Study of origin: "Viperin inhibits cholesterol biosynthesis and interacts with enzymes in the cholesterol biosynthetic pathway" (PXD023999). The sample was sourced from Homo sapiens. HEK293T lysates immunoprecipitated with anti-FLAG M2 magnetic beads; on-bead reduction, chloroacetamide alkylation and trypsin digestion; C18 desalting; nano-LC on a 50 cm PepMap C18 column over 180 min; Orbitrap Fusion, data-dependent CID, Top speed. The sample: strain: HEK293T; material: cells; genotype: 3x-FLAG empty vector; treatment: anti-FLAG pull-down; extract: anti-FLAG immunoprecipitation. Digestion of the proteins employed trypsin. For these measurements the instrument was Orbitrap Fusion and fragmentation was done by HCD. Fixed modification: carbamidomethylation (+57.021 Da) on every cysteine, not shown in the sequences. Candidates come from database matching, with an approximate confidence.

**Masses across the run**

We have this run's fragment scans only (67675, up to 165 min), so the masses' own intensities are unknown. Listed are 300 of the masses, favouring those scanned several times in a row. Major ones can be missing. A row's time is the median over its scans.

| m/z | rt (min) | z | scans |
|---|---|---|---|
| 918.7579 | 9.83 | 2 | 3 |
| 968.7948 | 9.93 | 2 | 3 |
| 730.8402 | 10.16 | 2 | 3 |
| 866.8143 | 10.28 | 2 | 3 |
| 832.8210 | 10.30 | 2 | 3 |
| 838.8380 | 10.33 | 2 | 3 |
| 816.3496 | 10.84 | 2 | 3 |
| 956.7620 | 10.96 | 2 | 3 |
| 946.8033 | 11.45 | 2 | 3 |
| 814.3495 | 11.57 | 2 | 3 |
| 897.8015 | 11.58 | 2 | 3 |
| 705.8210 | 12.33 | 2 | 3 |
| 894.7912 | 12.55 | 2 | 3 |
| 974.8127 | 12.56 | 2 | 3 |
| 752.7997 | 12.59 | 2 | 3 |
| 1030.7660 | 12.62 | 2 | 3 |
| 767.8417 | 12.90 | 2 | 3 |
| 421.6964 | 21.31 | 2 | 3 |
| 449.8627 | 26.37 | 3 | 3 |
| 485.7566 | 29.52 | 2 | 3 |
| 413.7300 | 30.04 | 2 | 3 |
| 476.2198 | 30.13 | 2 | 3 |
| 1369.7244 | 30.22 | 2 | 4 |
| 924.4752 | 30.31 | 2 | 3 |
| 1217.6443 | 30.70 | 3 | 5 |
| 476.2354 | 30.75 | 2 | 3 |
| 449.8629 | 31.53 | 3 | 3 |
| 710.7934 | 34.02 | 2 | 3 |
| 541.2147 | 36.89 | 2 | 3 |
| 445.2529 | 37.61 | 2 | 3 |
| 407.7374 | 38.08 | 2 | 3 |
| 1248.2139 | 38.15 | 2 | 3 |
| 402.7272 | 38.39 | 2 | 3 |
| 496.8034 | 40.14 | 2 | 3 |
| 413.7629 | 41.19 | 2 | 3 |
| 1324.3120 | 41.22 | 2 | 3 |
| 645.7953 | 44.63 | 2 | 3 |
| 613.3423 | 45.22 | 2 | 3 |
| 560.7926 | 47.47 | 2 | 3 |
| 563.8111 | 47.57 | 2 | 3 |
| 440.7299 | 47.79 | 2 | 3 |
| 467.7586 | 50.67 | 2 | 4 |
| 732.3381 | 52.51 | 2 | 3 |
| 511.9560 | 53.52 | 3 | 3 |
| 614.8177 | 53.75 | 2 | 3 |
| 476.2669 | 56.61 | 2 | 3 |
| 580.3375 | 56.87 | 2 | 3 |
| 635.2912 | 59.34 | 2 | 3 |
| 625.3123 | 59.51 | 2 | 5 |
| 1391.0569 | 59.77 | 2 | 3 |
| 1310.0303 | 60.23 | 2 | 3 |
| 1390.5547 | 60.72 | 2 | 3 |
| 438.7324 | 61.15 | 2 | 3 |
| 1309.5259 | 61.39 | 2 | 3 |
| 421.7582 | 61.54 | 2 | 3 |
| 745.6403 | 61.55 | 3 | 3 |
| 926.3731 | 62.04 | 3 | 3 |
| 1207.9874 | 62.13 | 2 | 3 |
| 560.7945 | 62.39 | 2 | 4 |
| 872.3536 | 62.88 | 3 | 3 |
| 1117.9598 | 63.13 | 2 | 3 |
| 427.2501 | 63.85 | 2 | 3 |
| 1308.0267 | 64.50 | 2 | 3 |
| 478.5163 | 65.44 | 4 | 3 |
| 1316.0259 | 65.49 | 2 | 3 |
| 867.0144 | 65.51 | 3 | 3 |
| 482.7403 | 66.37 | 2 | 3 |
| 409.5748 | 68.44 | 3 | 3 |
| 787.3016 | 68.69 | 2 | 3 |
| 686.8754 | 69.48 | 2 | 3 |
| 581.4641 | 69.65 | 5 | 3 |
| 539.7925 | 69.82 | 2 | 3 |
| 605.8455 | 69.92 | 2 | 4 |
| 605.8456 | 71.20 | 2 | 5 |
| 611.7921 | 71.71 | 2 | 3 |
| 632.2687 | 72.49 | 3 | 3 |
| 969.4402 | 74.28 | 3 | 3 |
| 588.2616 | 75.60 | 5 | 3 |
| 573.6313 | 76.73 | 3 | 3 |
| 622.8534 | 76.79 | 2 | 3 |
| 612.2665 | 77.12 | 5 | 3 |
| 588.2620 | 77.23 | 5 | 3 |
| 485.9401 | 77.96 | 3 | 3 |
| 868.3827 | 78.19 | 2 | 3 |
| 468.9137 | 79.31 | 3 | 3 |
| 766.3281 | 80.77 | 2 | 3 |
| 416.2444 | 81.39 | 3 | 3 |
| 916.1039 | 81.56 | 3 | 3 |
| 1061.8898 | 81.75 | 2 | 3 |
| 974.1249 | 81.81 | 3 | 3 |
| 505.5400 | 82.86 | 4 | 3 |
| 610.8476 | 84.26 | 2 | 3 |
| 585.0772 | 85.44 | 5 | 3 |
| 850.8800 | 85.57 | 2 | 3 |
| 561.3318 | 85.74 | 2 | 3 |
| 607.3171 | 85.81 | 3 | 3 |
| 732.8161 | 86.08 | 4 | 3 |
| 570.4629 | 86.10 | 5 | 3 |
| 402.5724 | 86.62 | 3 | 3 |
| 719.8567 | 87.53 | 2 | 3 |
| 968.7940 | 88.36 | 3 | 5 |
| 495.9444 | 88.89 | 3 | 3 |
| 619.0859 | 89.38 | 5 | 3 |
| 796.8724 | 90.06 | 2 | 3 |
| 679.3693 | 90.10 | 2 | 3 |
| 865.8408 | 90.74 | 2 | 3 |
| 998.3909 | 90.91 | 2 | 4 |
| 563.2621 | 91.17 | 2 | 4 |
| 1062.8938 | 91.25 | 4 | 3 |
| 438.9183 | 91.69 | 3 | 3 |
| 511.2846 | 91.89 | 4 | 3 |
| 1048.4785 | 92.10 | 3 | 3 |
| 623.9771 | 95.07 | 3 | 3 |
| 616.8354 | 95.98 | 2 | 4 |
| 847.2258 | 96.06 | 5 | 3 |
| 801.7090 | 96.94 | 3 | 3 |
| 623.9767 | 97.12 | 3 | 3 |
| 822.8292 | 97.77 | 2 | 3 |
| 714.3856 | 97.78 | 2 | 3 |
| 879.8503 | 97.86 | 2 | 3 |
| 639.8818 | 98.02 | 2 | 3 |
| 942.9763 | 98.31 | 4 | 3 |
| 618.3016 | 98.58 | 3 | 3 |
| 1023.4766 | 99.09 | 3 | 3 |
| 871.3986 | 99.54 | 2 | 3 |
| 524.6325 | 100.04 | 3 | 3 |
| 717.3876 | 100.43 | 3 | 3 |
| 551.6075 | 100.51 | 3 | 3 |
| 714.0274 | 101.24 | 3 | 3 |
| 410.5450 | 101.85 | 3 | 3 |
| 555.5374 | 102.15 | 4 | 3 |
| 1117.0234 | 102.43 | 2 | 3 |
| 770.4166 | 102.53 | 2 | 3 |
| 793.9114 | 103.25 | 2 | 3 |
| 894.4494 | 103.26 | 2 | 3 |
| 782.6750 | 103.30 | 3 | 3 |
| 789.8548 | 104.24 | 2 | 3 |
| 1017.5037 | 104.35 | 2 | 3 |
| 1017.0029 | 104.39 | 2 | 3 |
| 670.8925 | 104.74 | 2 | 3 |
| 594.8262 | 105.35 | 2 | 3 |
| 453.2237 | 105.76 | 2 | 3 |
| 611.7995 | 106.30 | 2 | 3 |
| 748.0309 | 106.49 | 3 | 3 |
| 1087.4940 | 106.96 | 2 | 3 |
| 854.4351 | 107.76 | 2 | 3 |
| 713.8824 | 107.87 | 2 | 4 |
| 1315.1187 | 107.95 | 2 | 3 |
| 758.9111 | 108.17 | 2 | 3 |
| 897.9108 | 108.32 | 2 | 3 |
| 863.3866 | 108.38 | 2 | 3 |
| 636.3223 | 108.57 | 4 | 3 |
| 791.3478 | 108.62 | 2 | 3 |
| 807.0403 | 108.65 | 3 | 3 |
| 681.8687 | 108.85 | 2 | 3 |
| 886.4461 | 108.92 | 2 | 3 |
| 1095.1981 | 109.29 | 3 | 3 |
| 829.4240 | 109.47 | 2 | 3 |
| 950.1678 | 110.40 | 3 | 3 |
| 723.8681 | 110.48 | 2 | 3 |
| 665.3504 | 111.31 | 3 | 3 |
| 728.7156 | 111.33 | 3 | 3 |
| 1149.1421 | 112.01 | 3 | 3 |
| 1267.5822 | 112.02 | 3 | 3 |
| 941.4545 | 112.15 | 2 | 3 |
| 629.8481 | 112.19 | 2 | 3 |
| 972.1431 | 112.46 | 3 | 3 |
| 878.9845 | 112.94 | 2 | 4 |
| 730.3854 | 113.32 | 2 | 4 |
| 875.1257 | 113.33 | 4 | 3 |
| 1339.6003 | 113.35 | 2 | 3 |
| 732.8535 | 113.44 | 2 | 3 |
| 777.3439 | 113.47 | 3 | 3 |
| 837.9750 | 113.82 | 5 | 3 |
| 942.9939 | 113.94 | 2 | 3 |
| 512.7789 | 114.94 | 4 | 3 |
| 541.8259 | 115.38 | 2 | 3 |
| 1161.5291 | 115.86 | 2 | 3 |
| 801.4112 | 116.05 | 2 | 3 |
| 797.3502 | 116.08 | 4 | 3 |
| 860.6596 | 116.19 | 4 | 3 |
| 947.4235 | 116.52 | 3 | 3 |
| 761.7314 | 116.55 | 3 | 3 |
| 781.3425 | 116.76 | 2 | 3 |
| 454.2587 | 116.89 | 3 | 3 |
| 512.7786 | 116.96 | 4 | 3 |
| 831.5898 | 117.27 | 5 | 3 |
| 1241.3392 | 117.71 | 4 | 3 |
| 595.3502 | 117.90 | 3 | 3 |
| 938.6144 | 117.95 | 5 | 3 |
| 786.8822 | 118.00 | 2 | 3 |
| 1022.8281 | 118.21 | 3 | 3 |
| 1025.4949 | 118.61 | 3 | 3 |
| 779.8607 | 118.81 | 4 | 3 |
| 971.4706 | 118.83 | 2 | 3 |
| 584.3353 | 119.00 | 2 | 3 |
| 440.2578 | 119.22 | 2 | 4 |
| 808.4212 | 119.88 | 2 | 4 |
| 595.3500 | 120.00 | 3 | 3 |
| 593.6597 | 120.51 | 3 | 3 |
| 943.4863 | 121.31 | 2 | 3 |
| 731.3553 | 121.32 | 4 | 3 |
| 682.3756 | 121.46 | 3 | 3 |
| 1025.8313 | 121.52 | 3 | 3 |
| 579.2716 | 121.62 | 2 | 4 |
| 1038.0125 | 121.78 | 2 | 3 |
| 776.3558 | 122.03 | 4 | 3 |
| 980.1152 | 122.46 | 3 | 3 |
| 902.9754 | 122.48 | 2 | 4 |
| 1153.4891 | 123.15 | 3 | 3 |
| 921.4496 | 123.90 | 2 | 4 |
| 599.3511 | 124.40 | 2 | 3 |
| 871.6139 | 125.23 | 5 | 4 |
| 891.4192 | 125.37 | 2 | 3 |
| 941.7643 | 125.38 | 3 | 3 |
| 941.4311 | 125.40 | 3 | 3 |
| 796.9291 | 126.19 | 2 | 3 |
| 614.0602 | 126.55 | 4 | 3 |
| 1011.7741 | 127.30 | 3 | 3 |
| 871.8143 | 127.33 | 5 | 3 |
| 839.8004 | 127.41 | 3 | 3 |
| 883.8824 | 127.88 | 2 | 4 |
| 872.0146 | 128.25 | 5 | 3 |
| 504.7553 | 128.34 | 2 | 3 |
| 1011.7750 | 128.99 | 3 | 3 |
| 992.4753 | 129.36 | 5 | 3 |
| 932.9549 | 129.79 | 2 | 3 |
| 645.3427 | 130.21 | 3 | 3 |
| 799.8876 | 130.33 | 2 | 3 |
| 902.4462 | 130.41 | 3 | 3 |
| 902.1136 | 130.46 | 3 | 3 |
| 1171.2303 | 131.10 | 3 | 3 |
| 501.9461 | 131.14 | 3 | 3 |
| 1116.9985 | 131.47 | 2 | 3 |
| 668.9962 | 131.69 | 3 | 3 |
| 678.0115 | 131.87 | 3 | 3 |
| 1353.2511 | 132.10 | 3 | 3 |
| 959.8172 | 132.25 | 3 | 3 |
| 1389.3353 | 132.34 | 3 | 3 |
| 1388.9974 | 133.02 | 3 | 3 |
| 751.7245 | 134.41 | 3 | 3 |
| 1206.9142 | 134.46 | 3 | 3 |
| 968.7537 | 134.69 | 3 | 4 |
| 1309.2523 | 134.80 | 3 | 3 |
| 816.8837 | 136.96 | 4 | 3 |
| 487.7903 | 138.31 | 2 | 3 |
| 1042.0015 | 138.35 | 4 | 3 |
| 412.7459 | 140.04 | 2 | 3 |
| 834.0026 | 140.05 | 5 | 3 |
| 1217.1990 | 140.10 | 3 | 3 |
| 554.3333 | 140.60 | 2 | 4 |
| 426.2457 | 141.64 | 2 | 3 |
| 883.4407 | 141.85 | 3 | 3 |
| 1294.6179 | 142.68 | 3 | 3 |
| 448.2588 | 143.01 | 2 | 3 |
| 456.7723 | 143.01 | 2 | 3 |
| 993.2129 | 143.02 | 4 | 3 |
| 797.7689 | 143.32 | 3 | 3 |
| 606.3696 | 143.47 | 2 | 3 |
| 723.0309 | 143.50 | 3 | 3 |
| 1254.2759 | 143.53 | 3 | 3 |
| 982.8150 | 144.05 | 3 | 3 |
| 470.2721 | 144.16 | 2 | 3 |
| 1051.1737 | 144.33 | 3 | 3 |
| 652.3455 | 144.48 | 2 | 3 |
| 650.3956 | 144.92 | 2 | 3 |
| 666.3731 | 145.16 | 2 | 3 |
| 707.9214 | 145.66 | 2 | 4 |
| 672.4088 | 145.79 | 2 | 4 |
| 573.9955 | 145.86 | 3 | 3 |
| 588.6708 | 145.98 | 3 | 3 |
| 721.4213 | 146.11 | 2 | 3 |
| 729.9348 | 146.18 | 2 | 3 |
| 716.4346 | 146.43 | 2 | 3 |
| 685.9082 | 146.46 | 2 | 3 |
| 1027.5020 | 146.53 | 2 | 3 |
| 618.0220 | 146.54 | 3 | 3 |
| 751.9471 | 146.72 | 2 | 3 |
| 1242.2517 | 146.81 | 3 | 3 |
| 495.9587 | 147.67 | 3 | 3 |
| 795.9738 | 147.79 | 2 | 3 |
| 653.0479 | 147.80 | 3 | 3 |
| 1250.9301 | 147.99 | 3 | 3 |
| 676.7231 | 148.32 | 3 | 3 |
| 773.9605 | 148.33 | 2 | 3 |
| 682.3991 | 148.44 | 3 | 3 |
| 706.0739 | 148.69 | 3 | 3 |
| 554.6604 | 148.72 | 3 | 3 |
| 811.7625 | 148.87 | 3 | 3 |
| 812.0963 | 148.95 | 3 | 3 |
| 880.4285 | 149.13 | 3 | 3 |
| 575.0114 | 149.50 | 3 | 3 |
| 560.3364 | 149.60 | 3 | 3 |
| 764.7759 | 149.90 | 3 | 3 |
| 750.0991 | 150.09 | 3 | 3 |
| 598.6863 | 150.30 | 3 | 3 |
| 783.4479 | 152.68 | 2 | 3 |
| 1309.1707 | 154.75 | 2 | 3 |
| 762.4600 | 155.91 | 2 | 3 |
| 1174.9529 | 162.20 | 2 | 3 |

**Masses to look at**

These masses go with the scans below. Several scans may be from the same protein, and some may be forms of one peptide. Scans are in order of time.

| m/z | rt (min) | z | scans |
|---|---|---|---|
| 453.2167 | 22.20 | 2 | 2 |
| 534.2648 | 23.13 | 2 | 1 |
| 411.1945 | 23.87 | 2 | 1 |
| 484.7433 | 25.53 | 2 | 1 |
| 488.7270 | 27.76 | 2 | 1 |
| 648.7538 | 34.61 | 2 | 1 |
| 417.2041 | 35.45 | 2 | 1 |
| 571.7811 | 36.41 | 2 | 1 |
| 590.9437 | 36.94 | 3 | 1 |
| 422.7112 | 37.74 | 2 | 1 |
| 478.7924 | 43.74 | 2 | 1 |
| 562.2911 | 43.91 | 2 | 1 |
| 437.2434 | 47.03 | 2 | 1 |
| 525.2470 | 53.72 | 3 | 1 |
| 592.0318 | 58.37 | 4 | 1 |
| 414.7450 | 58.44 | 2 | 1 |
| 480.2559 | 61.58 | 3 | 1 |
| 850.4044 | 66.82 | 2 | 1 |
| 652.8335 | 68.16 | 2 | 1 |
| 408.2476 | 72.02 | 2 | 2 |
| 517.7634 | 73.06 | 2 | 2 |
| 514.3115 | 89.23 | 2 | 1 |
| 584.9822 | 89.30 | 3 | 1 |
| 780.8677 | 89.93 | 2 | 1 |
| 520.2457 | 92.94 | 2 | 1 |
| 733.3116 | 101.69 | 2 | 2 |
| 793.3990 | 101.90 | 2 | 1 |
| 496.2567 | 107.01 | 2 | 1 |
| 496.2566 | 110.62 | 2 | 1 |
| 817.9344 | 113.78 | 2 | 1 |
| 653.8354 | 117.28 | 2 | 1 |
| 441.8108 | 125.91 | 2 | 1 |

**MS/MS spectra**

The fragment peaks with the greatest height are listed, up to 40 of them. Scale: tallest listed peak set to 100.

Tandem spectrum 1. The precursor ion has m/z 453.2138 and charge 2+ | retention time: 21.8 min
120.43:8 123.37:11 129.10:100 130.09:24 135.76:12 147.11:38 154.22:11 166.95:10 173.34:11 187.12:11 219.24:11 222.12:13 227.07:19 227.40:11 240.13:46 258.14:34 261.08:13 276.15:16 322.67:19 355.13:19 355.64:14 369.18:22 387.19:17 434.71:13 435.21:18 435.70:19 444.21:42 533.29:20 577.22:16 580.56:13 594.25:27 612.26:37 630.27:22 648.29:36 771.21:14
Interpretation: EKEENEK
ID confidence: 75%
Runners-up: EDQKEEK, probability 10%
Annotation for the leading candidate:
ion	m/z
y1	147.11
y2	276.15
y5	648.29
b2	258.14
b3	387.19
b5	630.27
y1-H2O	129.10
y1-NH3	130.09
b2-H2O	240.13
b3-H2O	369.18
b5-H2O	612.26
p-H2O++	444.21

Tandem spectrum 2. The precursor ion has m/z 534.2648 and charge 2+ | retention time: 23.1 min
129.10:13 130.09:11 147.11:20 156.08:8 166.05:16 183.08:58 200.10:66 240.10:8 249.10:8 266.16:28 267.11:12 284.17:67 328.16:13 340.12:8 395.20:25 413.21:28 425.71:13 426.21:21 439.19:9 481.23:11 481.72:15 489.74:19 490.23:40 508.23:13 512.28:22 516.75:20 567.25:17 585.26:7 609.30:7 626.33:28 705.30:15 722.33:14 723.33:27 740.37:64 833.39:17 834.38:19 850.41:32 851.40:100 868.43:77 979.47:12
Interpretation: AQQNNVEHK
ID confidence: 99%
Annotation:
ion	m/z
y1	147.11
y2	284.17
y3	413.21
y4	512.28
y5	626.33
y6	740.37
y7	868.43
b2	200.10
b3	328.16
y1-H2O	129.10
y1-NH3	130.09
y2-H2O	266.16
y3-H2O	395.20
y5-NH3	609.30
y7-H2O	850.41
y7-NH3	851.40
y7-H2O++	425.71
y7-NH3++	426.21
y8-NH3	979.47
y8-H2O++	489.74
y8-NH3++	490.23
b2-NH3	183.08
internal EH-H2O	249.10
internal EH	267.11

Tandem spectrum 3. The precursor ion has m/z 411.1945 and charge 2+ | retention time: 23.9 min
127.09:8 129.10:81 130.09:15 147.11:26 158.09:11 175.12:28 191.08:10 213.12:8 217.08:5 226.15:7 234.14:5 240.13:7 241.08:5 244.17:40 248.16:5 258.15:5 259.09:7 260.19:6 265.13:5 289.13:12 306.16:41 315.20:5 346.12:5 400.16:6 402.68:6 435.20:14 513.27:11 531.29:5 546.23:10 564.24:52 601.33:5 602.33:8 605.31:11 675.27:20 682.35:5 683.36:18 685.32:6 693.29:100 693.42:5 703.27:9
Interpretation: KGNMDEK
ID confidence: 75%
Annotation:
ion	m/z
y1	147.11
y6	693.29
b5	546.23
b6	675.27
y1-H2O	129.10
y1-NH3	130.09
y2-H2O	258.15
p-NH3++	402.68

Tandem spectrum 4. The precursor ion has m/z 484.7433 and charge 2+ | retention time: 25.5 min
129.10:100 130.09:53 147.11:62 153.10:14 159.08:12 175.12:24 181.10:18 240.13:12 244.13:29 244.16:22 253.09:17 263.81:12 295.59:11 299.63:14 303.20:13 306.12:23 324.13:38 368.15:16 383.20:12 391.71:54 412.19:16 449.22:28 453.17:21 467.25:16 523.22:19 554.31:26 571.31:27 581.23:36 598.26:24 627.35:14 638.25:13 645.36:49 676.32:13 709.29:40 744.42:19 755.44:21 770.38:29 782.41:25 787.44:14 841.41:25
Interpretation: ADHEQQIK
ID confidence: 99%
Annotation:
ion	m/z
y1	147.11
y5	645.36
y6	782.41
y6++	391.71
y7++	449.22
b3	324.13
b4	453.17
b5	581.23
b6	709.29
y1-H2O	129.10
y1-NH3	130.09
y5-H2O	627.35
y6-NH3++	383.20
b3-H2O	306.12
a2	159.08
internal DH	253.09
internal HEQQ	523.22

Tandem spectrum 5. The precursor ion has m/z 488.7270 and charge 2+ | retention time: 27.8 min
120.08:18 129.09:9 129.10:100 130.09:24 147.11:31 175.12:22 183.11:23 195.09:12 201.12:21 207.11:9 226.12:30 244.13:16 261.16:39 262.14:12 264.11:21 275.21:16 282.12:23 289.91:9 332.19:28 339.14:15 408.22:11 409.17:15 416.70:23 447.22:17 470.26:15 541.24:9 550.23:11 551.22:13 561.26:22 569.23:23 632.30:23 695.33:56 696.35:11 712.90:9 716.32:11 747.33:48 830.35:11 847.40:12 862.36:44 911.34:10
Interpretation: SGHGTEFNK
ID confidence: 99%
Annotation:
ion	m/z
y1	147.11
y2	261.16
y3	408.22
y6	695.33
y7++	416.70
b3	282.12
b4	339.14
b6	569.23
b8	830.35
y1-H2O	129.10
y1-NH3	130.09
y2-NH3	244.13
b3-H2O	264.11
b6-H2O	551.22
a6	541.24
imm F	120.08
Probably mixed in: LDDANDAGGK (2+), giving y4 332.19, y6 561.26, y7 632.30, y8 747.33, y9 862.36

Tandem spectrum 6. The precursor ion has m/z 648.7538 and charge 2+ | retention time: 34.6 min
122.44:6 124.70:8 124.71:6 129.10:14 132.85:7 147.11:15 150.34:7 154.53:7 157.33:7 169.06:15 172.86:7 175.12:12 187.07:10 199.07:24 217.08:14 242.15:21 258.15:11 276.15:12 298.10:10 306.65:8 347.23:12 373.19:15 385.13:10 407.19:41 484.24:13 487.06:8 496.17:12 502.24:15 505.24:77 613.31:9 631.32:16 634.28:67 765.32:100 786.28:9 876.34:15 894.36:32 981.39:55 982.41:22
Interpretation: EGESEMEGGSER
ID confidence: 99%
Annotation:
ion	m/z
y1	175.12
y5	505.24
y6	634.28
y7	765.32
y8	894.36
y9	981.39
b2	187.07
y8-H2O	876.34
b2-H2O	169.06
b3-H2O	298.10
b4-H2O	385.13
internal ES-H2O	199.07
internal ES	217.08

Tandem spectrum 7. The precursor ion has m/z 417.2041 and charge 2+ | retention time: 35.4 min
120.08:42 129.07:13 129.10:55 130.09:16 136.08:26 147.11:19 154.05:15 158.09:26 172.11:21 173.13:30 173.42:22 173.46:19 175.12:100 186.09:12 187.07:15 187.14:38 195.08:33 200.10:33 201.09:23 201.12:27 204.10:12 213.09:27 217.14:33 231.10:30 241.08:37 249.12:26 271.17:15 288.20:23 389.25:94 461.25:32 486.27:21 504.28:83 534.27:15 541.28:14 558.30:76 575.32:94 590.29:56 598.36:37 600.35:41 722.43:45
Interpretation: EEADTLR
ID confidence: 99%
Annotation:
ion	m/z
y1	175.12
y2	288.20
y3	389.25
y4	504.28
y5	575.32
y1-NH3	158.09
y2-NH3	271.17
y4-H2O	486.27
b2-H2O	241.08
a2	231.10

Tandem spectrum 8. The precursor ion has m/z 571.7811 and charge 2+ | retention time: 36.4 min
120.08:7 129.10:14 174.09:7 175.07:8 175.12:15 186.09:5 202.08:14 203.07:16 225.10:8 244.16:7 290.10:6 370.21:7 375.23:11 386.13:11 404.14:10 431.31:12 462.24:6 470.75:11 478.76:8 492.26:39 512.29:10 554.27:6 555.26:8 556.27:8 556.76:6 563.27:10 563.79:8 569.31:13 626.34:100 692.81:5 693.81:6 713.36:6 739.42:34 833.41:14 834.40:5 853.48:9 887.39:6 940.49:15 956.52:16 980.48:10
Interpretation: SDSNLGGHSIR
ID confidence: 99%
Annotation:
ion	m/z
y1	175.12
y3	375.23
y4	512.29
y5	569.31
y6	626.34
y7	739.42
y7++	370.21
y8	853.48
y9	940.49
y9++	470.75
b2	203.07
b3	290.10
b4	404.14
y9-NH3++	462.24
b4-H2O	386.13
a2	175.07
p-NH3++	563.27
internal SN-CO	174.09
internal SN	202.08
internal HS	225.10

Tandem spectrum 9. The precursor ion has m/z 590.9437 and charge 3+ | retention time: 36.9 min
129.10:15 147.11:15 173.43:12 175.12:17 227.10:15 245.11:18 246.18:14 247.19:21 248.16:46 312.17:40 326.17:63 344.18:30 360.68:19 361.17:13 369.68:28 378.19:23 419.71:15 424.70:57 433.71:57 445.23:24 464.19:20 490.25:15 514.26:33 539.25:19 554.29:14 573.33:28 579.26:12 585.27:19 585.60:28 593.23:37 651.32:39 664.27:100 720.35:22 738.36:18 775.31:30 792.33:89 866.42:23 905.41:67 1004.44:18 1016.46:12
Interpretation: LREDHSQLQAECER
ID confidence: 99%
Annotation:
ion	m/z
y1	175.12
y3	464.19
y4	593.23
y5	664.27
y6	792.33
y7	905.41
b4	514.26
b5	651.32
b5++	326.17
b6	738.36
b6++	369.68
b7	866.42
b7++	433.71
b8++	490.25
b9++	554.29
y6-NH3	775.31
y8-NH3	1016.46
b6-H2O	720.35
b6-H2O++	360.68
b7-H2O++	424.70
p-NH3+++	585.27

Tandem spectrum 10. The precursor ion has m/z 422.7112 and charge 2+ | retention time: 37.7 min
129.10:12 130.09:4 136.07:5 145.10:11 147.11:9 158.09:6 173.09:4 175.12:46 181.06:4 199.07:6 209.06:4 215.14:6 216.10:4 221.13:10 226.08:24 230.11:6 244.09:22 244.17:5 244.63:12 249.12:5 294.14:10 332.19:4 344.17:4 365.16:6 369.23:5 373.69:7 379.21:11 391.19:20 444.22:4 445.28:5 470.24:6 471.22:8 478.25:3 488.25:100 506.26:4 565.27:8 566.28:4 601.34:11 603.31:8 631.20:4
Interpretation: ENIPTDR
ID confidence: 98%
Annotation:
ion	m/z
y1	175.12
y3	391.19
y4	488.25
y4++	244.63
y5	601.34
b2	244.09
y1-NH3	158.09
y4-H2O	470.24
y4-NH3	471.22
b2-H2O	226.08
a2	216.10

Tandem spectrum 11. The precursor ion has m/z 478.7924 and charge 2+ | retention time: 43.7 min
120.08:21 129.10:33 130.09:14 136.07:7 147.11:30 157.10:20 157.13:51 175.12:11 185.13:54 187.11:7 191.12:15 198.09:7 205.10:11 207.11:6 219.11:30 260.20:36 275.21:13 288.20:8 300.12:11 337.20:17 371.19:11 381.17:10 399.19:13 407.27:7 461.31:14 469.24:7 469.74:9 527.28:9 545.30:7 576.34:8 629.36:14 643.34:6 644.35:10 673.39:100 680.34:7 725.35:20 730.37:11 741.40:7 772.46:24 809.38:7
Interpretation: ALVPDSVKK
ID confidence: 99%
Annotation:
ion	m/z
y1	147.11
y2	275.21
y4	461.31
y5	576.34
y6	673.39
y6++	337.20
y7	772.46
b2	185.13
y1-H2O	129.10
y1-NH3	130.09
a2	157.13
internal SV	187.11
internal PDS	300.12
internal VPDS	399.19
internal PDSVK	527.28

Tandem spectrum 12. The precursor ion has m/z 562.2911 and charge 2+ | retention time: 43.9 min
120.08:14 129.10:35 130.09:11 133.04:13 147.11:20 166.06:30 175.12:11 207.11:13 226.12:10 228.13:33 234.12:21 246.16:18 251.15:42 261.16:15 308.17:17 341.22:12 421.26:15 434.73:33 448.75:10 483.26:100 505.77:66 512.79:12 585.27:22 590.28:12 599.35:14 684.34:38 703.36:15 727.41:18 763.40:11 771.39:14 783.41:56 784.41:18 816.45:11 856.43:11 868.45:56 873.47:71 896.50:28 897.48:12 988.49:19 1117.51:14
Interpretation: no confident match
Several fragments fit a peptide of similar m/z: GAVIVVSHDAR (2+), giving y1 175.12, b3 228.13, y2 246.16, b4 341.22, y5 585.27, y6 684.34, y7 783.41, y8 896.50

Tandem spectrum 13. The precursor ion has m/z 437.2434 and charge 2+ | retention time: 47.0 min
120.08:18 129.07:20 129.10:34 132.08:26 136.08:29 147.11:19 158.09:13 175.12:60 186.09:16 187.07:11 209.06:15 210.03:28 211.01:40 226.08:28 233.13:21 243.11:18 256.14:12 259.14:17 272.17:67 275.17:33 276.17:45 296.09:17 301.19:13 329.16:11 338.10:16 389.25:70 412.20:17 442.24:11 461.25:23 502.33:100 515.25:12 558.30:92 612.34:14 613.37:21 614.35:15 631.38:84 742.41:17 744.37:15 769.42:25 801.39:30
Interpretation: NQELLTR
ID confidence: 99%
Annotation:
ion	m/z
y1	175.12
y2	276.17
y3	389.25
y4	502.33
y5	631.38
b2	243.11
y1-NH3	158.09
y2-NH3	259.14
y5-H2O	613.37
y5-NH3	614.35
y6-NH3	742.41
b2-NH3	226.08
Probably mixed in: AGGEPWGAK (2+), giving b2 129.07, y1 147.11, b3 186.09, y3 275.17, y4 461.25, y5 558.30, y7 744.37, y8 801.39

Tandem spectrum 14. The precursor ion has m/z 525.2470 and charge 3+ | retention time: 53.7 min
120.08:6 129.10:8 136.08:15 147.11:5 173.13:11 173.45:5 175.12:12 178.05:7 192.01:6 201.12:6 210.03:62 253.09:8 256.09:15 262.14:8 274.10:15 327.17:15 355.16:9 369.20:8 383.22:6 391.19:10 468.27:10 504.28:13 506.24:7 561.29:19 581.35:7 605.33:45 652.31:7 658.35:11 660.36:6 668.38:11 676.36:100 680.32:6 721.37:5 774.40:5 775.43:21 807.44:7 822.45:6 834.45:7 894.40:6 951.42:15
Interpretation: DHAEM(+15.99)QAAVDSKQK
ID confidence: 80%
Annotation:
ion	m/z
y1	147.11
y5	605.33
y7	775.43
y10++	561.29
b2	253.09
y1-H2O	129.10
y12-H2O++	652.31
Probably mixed in: GDTVATLSER (2+), giving y1 175.12, b3 274.10, y3 391.19, y4 504.28, y6 676.36

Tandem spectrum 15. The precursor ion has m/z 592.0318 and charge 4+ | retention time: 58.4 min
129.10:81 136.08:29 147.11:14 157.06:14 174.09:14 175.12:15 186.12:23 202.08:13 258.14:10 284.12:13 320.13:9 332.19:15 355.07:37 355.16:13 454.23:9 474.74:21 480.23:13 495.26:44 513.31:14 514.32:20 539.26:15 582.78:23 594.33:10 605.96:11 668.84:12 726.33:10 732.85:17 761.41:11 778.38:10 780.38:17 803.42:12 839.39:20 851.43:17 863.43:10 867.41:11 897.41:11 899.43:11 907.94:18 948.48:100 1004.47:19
Interpretation: no peptide assigned

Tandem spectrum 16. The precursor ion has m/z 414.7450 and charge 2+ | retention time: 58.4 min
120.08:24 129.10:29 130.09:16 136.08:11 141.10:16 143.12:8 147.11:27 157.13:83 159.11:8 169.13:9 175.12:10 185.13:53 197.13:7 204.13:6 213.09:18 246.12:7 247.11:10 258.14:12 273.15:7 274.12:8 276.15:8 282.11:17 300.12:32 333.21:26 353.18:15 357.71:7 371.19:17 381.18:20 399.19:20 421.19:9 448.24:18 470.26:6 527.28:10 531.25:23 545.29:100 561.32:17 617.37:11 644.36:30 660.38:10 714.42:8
Compared with scan 11, this peptide measures about 128.09 Da lighter. The peaks in common include scan 11's b2 and y1. Moved by the same mass, divided by the ion's charge: scan 11's y4 to 333.21 (y3 here), y5 to 448.24 (y4 here), y6 to 545.29 (y5 here), y6++ to 273.15 (y5++ here), y7 to 644.36 (y6 here).
Interpretation: ALVPDSVK
ID confidence: 99%
Annotation:
ion	m/z
y1	147.11
y3	333.21
y4	448.24
y5	545.29
y5++	273.15
y6	644.36
b2	185.13
y1-H2O	129.10
y1-NH3	130.09
y5-H2O	527.28
a2	157.13
internal VP-CO	169.13
internal VP	197.13
internal PD	213.09
internal PDS-H2O	282.11
internal PDS	300.12
internal VPDS	399.19

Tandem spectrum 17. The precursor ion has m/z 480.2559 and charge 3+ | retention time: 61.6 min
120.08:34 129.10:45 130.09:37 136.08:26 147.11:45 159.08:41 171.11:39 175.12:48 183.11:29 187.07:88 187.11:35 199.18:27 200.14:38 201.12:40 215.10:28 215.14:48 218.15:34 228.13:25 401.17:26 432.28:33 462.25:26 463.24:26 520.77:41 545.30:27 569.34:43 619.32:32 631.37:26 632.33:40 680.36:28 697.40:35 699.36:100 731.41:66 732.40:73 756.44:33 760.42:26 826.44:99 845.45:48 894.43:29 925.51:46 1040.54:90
Interpretation: IGEVDVEQHTLAK
ID confidence: 99%
Annotation:
ion	m/z
y1	147.11
y2	218.15
y4	432.28
y5	569.34
y6	697.40
y7	826.44
y8	925.51
y9	1040.54
y9++	520.77
b2	171.11
y1-H2O	129.10
y1-NH3	130.09
y2-H2O	200.14
y2-NH3	201.12
internal GEVD	401.17

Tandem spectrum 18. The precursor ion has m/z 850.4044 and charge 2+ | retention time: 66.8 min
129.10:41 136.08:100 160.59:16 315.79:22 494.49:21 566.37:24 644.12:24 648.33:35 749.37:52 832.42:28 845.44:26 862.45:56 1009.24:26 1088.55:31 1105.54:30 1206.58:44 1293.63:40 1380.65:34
Interpretation: GVYSSTNELTTDSTPK
ID confidence: 90%
Annotation:
ion	m/z
y6	648.33
y7	749.37
y8	862.45
y10	1105.54
y11	1206.58
y12	1293.63
y13	1380.65
y8-NH3	845.44
a2	129.10
imm Y	136.08

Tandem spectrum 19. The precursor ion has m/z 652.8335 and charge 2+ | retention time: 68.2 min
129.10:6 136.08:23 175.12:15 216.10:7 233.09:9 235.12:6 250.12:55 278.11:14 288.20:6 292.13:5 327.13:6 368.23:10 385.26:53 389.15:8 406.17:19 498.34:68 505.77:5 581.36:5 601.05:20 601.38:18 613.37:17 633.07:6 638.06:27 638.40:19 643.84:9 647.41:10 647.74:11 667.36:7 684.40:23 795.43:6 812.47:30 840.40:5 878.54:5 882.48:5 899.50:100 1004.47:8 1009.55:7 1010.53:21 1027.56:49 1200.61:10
Interpretation: NYQSQADIPIR
ID confidence: 99%
Annotation:
ion	m/z
y1	175.12
y2	288.20
y3	385.26
y4	498.34
y5	613.37
y6	684.40
y7	812.47
y8	899.50
y9	1027.56
b2	278.11
b3	406.17
y3-NH3	368.23
y7-NH3	795.43
y8-NH3	882.48
y9-H2O	1009.55
y9-NH3	1010.53
y9-NH3++	505.77
b3-NH3	389.15
a2	250.12
internal QS	216.10
internal YQ	292.13
imm Y	136.08

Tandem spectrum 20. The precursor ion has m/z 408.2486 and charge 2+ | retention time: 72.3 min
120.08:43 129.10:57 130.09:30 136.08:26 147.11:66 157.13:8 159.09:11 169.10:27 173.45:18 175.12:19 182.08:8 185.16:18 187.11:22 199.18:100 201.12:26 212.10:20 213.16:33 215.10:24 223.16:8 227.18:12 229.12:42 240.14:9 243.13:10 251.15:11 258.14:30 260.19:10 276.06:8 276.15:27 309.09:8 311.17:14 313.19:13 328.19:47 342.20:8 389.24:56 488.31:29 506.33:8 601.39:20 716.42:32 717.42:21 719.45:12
Interpretation: VDLVLEK
ID confidence: 95%
Annotation:
ion	m/z
y1	147.11
y2	276.15
y3	389.24
y4	488.31
y5	601.39
y6	716.42
b2	215.10
b3	328.19
y1-H2O	129.10
y1-NH3	130.09
y2-H2O	258.14
a2	187.11
internal VLE	342.20

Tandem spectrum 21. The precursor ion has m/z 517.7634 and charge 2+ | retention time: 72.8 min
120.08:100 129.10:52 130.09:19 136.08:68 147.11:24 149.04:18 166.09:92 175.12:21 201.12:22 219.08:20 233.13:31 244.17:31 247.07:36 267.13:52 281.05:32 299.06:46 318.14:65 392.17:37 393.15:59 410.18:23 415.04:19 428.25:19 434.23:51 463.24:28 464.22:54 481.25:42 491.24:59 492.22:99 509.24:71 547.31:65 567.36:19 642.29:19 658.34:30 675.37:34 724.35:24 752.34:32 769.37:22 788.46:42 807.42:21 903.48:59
Interpretation: MDLQIGTEK
ID confidence: 99%
Annotation:
ion	m/z
y1	147.11
y4	434.23
y5	547.31
y6	675.37
y7	788.46
y8	903.48
b2	247.07
y1-H2O	129.10
y1-NH3	130.09
y6-NH3	658.34
a2	219.08
p-NH3++	509.24

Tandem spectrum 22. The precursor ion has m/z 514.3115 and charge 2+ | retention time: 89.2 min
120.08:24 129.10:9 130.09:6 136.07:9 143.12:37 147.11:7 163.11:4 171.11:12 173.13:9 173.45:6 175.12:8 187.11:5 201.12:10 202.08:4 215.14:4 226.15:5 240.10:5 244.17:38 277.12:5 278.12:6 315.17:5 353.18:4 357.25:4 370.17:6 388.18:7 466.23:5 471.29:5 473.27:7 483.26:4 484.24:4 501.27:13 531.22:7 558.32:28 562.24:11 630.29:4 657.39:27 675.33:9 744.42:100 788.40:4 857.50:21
Interpretation: GLISVSNLPK
ID confidence: 99%
Annotation:
ion	m/z
y1	147.11
y2	244.17
y3	357.25
y4	471.29
y5	558.32
y6	657.39
y7	744.42
y8	857.50
b2	171.11
y1-H2O	129.10
y1-NH3	130.09
y2-H2O	226.15
a2	143.12
internal IS-CO	173.13
internal SV	187.11
internal IS	201.12
internal SN	202.08
internal SNL	315.17
internal SVSN	388.18

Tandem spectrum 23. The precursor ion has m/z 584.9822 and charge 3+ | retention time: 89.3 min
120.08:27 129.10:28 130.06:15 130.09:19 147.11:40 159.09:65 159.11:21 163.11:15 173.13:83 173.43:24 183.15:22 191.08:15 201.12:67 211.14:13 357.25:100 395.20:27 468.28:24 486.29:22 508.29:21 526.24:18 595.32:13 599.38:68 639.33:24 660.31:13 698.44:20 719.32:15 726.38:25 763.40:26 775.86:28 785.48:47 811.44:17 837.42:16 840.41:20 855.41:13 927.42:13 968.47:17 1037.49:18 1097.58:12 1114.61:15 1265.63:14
Interpretation: MSGLHISGGQSVLEPIK
ID confidence: 99%
Annotation:
ion	m/z
y1	147.11
y3	357.25
y4	486.29
y5	599.38
y6	698.44
y7	785.48
y11	1114.61
y16++	811.44
b5	526.24
b6	639.33
b9	840.41
b10	968.47
y1-H2O	129.10
y1-NH3	130.09
y4-H2O	468.28
y11-NH3	1097.58
b11-H2O	1037.49
a2	191.08
internal IS-CO	173.13
internal PI-CO	183.15
internal IS	201.12
internal PI	211.14
internal SGLH	395.20

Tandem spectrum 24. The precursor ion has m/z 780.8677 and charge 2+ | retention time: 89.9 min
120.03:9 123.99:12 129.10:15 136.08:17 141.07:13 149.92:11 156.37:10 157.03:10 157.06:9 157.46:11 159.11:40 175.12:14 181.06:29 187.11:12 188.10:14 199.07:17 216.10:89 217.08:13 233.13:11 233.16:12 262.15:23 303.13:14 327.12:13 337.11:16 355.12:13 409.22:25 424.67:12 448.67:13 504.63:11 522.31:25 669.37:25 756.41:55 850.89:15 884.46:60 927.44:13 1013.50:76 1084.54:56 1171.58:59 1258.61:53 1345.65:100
Interpretation: SQSSSAEQSFLFSR
ID confidence: 99%
Annotation:
ion	m/z
y1	175.12
y2	262.15
y3	409.22
y4	522.31
y5	669.37
y6	756.41
y7	884.46
y8	1013.50
y9	1084.54
y10	1171.58
y11	1258.61
y12	1345.65
b2	216.10
b3	303.13
b2-NH3	199.07
a2	188.10

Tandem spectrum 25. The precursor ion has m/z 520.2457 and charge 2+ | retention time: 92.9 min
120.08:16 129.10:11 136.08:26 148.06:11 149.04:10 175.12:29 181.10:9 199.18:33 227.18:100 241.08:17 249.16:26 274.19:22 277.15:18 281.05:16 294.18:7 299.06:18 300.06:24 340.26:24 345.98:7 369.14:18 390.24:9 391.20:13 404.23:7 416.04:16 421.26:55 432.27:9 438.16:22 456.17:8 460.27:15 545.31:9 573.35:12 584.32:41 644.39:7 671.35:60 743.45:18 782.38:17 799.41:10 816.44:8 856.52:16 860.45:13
Interpretation: (-17.03)-QEQSYFVR
ID confidence: 99%
Annotation:
ion	m/z
y1	175.12
y2	274.19
y3	421.26
y4	584.32
y5	671.35
y6	799.41
b2	241.08
b3	369.14
b4	456.17
y3-NH3	404.23
y6-NH3	782.38
y6-H2O++	391.20
b4-H2O	438.16
imm F	120.08
imm Y	136.08

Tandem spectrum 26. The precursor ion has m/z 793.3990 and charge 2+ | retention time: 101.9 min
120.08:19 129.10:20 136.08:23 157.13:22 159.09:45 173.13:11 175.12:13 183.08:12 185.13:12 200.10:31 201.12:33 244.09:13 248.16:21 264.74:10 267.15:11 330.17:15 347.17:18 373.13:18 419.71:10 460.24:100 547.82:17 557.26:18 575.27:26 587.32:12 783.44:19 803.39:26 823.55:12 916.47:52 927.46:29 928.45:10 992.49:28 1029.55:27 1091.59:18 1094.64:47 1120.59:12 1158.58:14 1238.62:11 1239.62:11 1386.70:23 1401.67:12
Interpretation: ALDQEIIEVDPDTK
ID confidence: 99%
Annotation:
ion	m/z
y2	248.16
y4	460.24
y5	575.27
y7	803.39
y8	916.47
y9	1029.55
y10	1158.58
y12	1401.67
b2	185.13
b5	557.26
y1-H2O	129.10
a2	157.13
internal DQE	373.13

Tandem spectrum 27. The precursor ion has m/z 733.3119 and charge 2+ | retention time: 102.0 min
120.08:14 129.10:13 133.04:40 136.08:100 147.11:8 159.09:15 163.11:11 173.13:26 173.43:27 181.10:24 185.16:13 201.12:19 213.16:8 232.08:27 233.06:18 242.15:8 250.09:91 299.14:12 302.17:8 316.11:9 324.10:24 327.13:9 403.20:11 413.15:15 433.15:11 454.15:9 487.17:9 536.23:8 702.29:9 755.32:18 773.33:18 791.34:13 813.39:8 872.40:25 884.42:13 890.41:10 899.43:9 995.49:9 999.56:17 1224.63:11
Interpretation: no confident match

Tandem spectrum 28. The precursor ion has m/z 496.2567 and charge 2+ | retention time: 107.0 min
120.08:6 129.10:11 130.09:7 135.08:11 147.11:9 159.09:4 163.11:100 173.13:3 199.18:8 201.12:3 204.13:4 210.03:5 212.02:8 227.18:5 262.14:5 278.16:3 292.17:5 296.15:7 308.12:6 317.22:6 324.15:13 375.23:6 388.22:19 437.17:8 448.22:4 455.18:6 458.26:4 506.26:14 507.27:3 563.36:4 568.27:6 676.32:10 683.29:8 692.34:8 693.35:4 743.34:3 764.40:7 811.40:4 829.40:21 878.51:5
Interpretation: EVTKDQSGK
ID confidence: 80%
Runners-up: LSQTSNVDK, probability 5%
Annotation for the leading candidate:
ion	m/z
y1	147.11
y2	204.13
b4	458.26
y1-H2O	129.10
y1-NH3	130.09
a2	201.12

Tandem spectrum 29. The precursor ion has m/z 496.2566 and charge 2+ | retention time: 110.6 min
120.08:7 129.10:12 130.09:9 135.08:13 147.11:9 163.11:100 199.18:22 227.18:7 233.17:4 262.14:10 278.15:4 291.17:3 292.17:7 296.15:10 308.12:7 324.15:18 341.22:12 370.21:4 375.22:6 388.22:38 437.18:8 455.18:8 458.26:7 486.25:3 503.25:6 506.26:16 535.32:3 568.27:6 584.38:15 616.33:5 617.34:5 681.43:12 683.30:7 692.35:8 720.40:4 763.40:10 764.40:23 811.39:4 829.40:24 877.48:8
Interpretation: EVTKDQSGK
ID confidence: 90%
Annotation:
ion	m/z
y1	147.11
y3	291.17
y7	763.40
b4	458.26
y1-H2O	129.10
y1-NH3	130.09

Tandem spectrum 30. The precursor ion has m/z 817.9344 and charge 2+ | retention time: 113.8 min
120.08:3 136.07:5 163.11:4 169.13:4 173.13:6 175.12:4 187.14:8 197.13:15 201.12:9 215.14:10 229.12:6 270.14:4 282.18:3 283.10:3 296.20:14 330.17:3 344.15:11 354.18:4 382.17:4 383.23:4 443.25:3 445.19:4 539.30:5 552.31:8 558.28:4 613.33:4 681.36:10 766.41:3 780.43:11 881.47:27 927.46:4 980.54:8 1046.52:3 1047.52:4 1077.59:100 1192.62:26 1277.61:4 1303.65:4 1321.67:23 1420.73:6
Interpretation: LTVEDPVTVEYITR
ID confidence: 99%
Annotation:
ion	m/z
y1	175.12
y4	552.31
y5	681.36
y6	780.43
y7	881.47
y8	980.54
y9	1077.59
y9++	539.30
y10	1192.62
y11	1321.67
y12	1420.73
b2	215.14
b4	443.25
b5	558.28
y11-H2O	1303.65
b2-H2O	197.13
b3-H2O	296.20
a2	187.14
internal TV-CO	173.13
internal TV	201.12
internal VE	229.12
internal TVE	330.17
internal VED	344.15
internal TVED	445.19
imm Y	136.07

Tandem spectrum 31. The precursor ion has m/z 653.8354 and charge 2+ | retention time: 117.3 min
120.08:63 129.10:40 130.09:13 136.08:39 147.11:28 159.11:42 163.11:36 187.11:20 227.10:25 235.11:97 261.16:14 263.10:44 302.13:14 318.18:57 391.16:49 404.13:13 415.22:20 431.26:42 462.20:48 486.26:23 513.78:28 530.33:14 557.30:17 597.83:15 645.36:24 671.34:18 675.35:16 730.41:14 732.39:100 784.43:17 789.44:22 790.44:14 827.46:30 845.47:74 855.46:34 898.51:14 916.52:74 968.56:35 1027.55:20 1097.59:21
Interpretation: DFQAISDVIGNK
ID confidence: 99%
Annotation:
ion	m/z
y1	147.11
y2	261.16
y3	318.18
y4	431.26
y5	530.33
y6	645.36
y7	732.39
y8	845.47
y9	916.52
b2	263.10
b3	391.16
b4	462.20
y1-H2O	129.10
y1-NH3	130.09
y8-H2O	827.46
y9-H2O	898.51
y10-NH3	1027.55
y10-H2O++	513.78
a2	235.11
internal SDV	302.13
internal ISDV	415.22
imm F	120.08

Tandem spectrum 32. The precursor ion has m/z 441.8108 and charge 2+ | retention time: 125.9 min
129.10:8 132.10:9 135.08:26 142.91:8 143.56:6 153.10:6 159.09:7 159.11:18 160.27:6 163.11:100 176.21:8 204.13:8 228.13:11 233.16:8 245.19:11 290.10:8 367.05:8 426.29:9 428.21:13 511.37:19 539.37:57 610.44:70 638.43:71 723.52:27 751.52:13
Interpretation: RVLGLVLL
ID confidence: 98%
Annotation:
ion	m/z
y1	132.10
y2	245.19
b4	426.29
b5	539.37
b6	638.43
b7	751.52
a5	511.37
a6	610.44
a7	723.52

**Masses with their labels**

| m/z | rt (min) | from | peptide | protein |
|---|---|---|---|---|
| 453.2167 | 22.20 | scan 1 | EKEENEK (uncertain) | PSMA7 (or a close relative), if the peptide is right |
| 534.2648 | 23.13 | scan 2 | AQQNNVEHK | RPS7 |
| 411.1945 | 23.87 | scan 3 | KGNMDEK (uncertain) | ZNF638, if the peptide is right |
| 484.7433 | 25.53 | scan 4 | ADHEQQIK | MAD1L1 |
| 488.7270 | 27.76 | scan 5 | SGHGTEFNK | ZNF638 |
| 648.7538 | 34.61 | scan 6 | EGESEMEGGSER | TCEAL4 |
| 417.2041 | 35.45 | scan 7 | EEADTLR | MAD1L1 |
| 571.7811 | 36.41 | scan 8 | SDSNLGGHSIR | ZNF638 |
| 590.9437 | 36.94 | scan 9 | LREDHSQLQAECER | MAD1L1 |
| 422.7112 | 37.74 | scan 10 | ENIPTDR | PRPF6 |
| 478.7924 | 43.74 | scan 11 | ALVPDSVKK | ENY2 |
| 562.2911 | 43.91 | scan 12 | unassigned | - |
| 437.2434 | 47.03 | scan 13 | NQELLTR | MAD1L1 |
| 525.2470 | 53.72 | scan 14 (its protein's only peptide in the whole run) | DHAEM(+15.99)QAAVDSKQK (uncertain) | DAB2IP, if the peptide is right (rests on one peptide) |
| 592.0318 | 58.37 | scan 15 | unassigned | - |
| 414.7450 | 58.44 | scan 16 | ALVPDSVK | ENY2 |
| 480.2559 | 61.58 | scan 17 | IGEVDVEQHTLAK | CCNB1 |
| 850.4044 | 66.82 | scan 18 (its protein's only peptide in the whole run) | GVYSSTNELTTDSTPK | N4BP1 (rests on one peptide) |
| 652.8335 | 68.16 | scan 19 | NYQSQADIPIR | ZNF638 |
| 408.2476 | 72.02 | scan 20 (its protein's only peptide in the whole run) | VDLVLEK | GM2A (rests on one peptide) |
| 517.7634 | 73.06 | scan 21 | MDLQIGTEK | ZNF638 |
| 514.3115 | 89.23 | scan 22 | GLISVSNLPK | ANP32B |
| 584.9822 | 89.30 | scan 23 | MSGLHISGGQSVLEPIK | ZNF638 |
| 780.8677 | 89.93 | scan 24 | SQSSSAEQSFLFSR | MAD1L1 |
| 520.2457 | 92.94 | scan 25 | (-17.03)-QEQSYFVR | PLIN3 |
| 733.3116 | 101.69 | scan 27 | unassigned | - |
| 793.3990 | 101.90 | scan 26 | ALDQEIIEVDPDTK | RPS17 |
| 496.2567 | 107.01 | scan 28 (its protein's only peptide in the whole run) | EVTKDQSGK (uncertain) | CD22, if the peptide is right (rests on one peptide) |
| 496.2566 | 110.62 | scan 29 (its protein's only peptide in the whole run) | EVTKDQSGK | CD22 (rests on one peptide) |
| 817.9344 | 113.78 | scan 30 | LTVEDPVTVEYITR | PSMA7 (or a close relative) |
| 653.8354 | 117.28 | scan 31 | DFQAISDVIGNK | RCOR1 |
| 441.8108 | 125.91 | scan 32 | RVLGLVLL | SNRPB (or a close relative) |

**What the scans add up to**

- Scans 4, 7, 9, 13 and 24: 5 peptides of Mitotic spindle assembly checkpoint protein MAD1 (MAD1L1, Q9Y6D9). These scans cover residues 103-109, 219-226, 482-502 and 557-570 of its 718 residues.
- Scans 5, 8, 19, 21 and 23: 5 peptides of Zinc finger protein 638 (ZNF638, Q14966). These scans cover residues 293-309, 372-382, 585-593, 628-638 and 1322-1330 of its 1978 residues. Scan 3 may belong here too.
- Scans 11 and 16: 2 peptides of Transcription and mRNA export factor ENY2 (ENY2, Q9NPA8). These scans cover residues 77-85 of its 101 residues.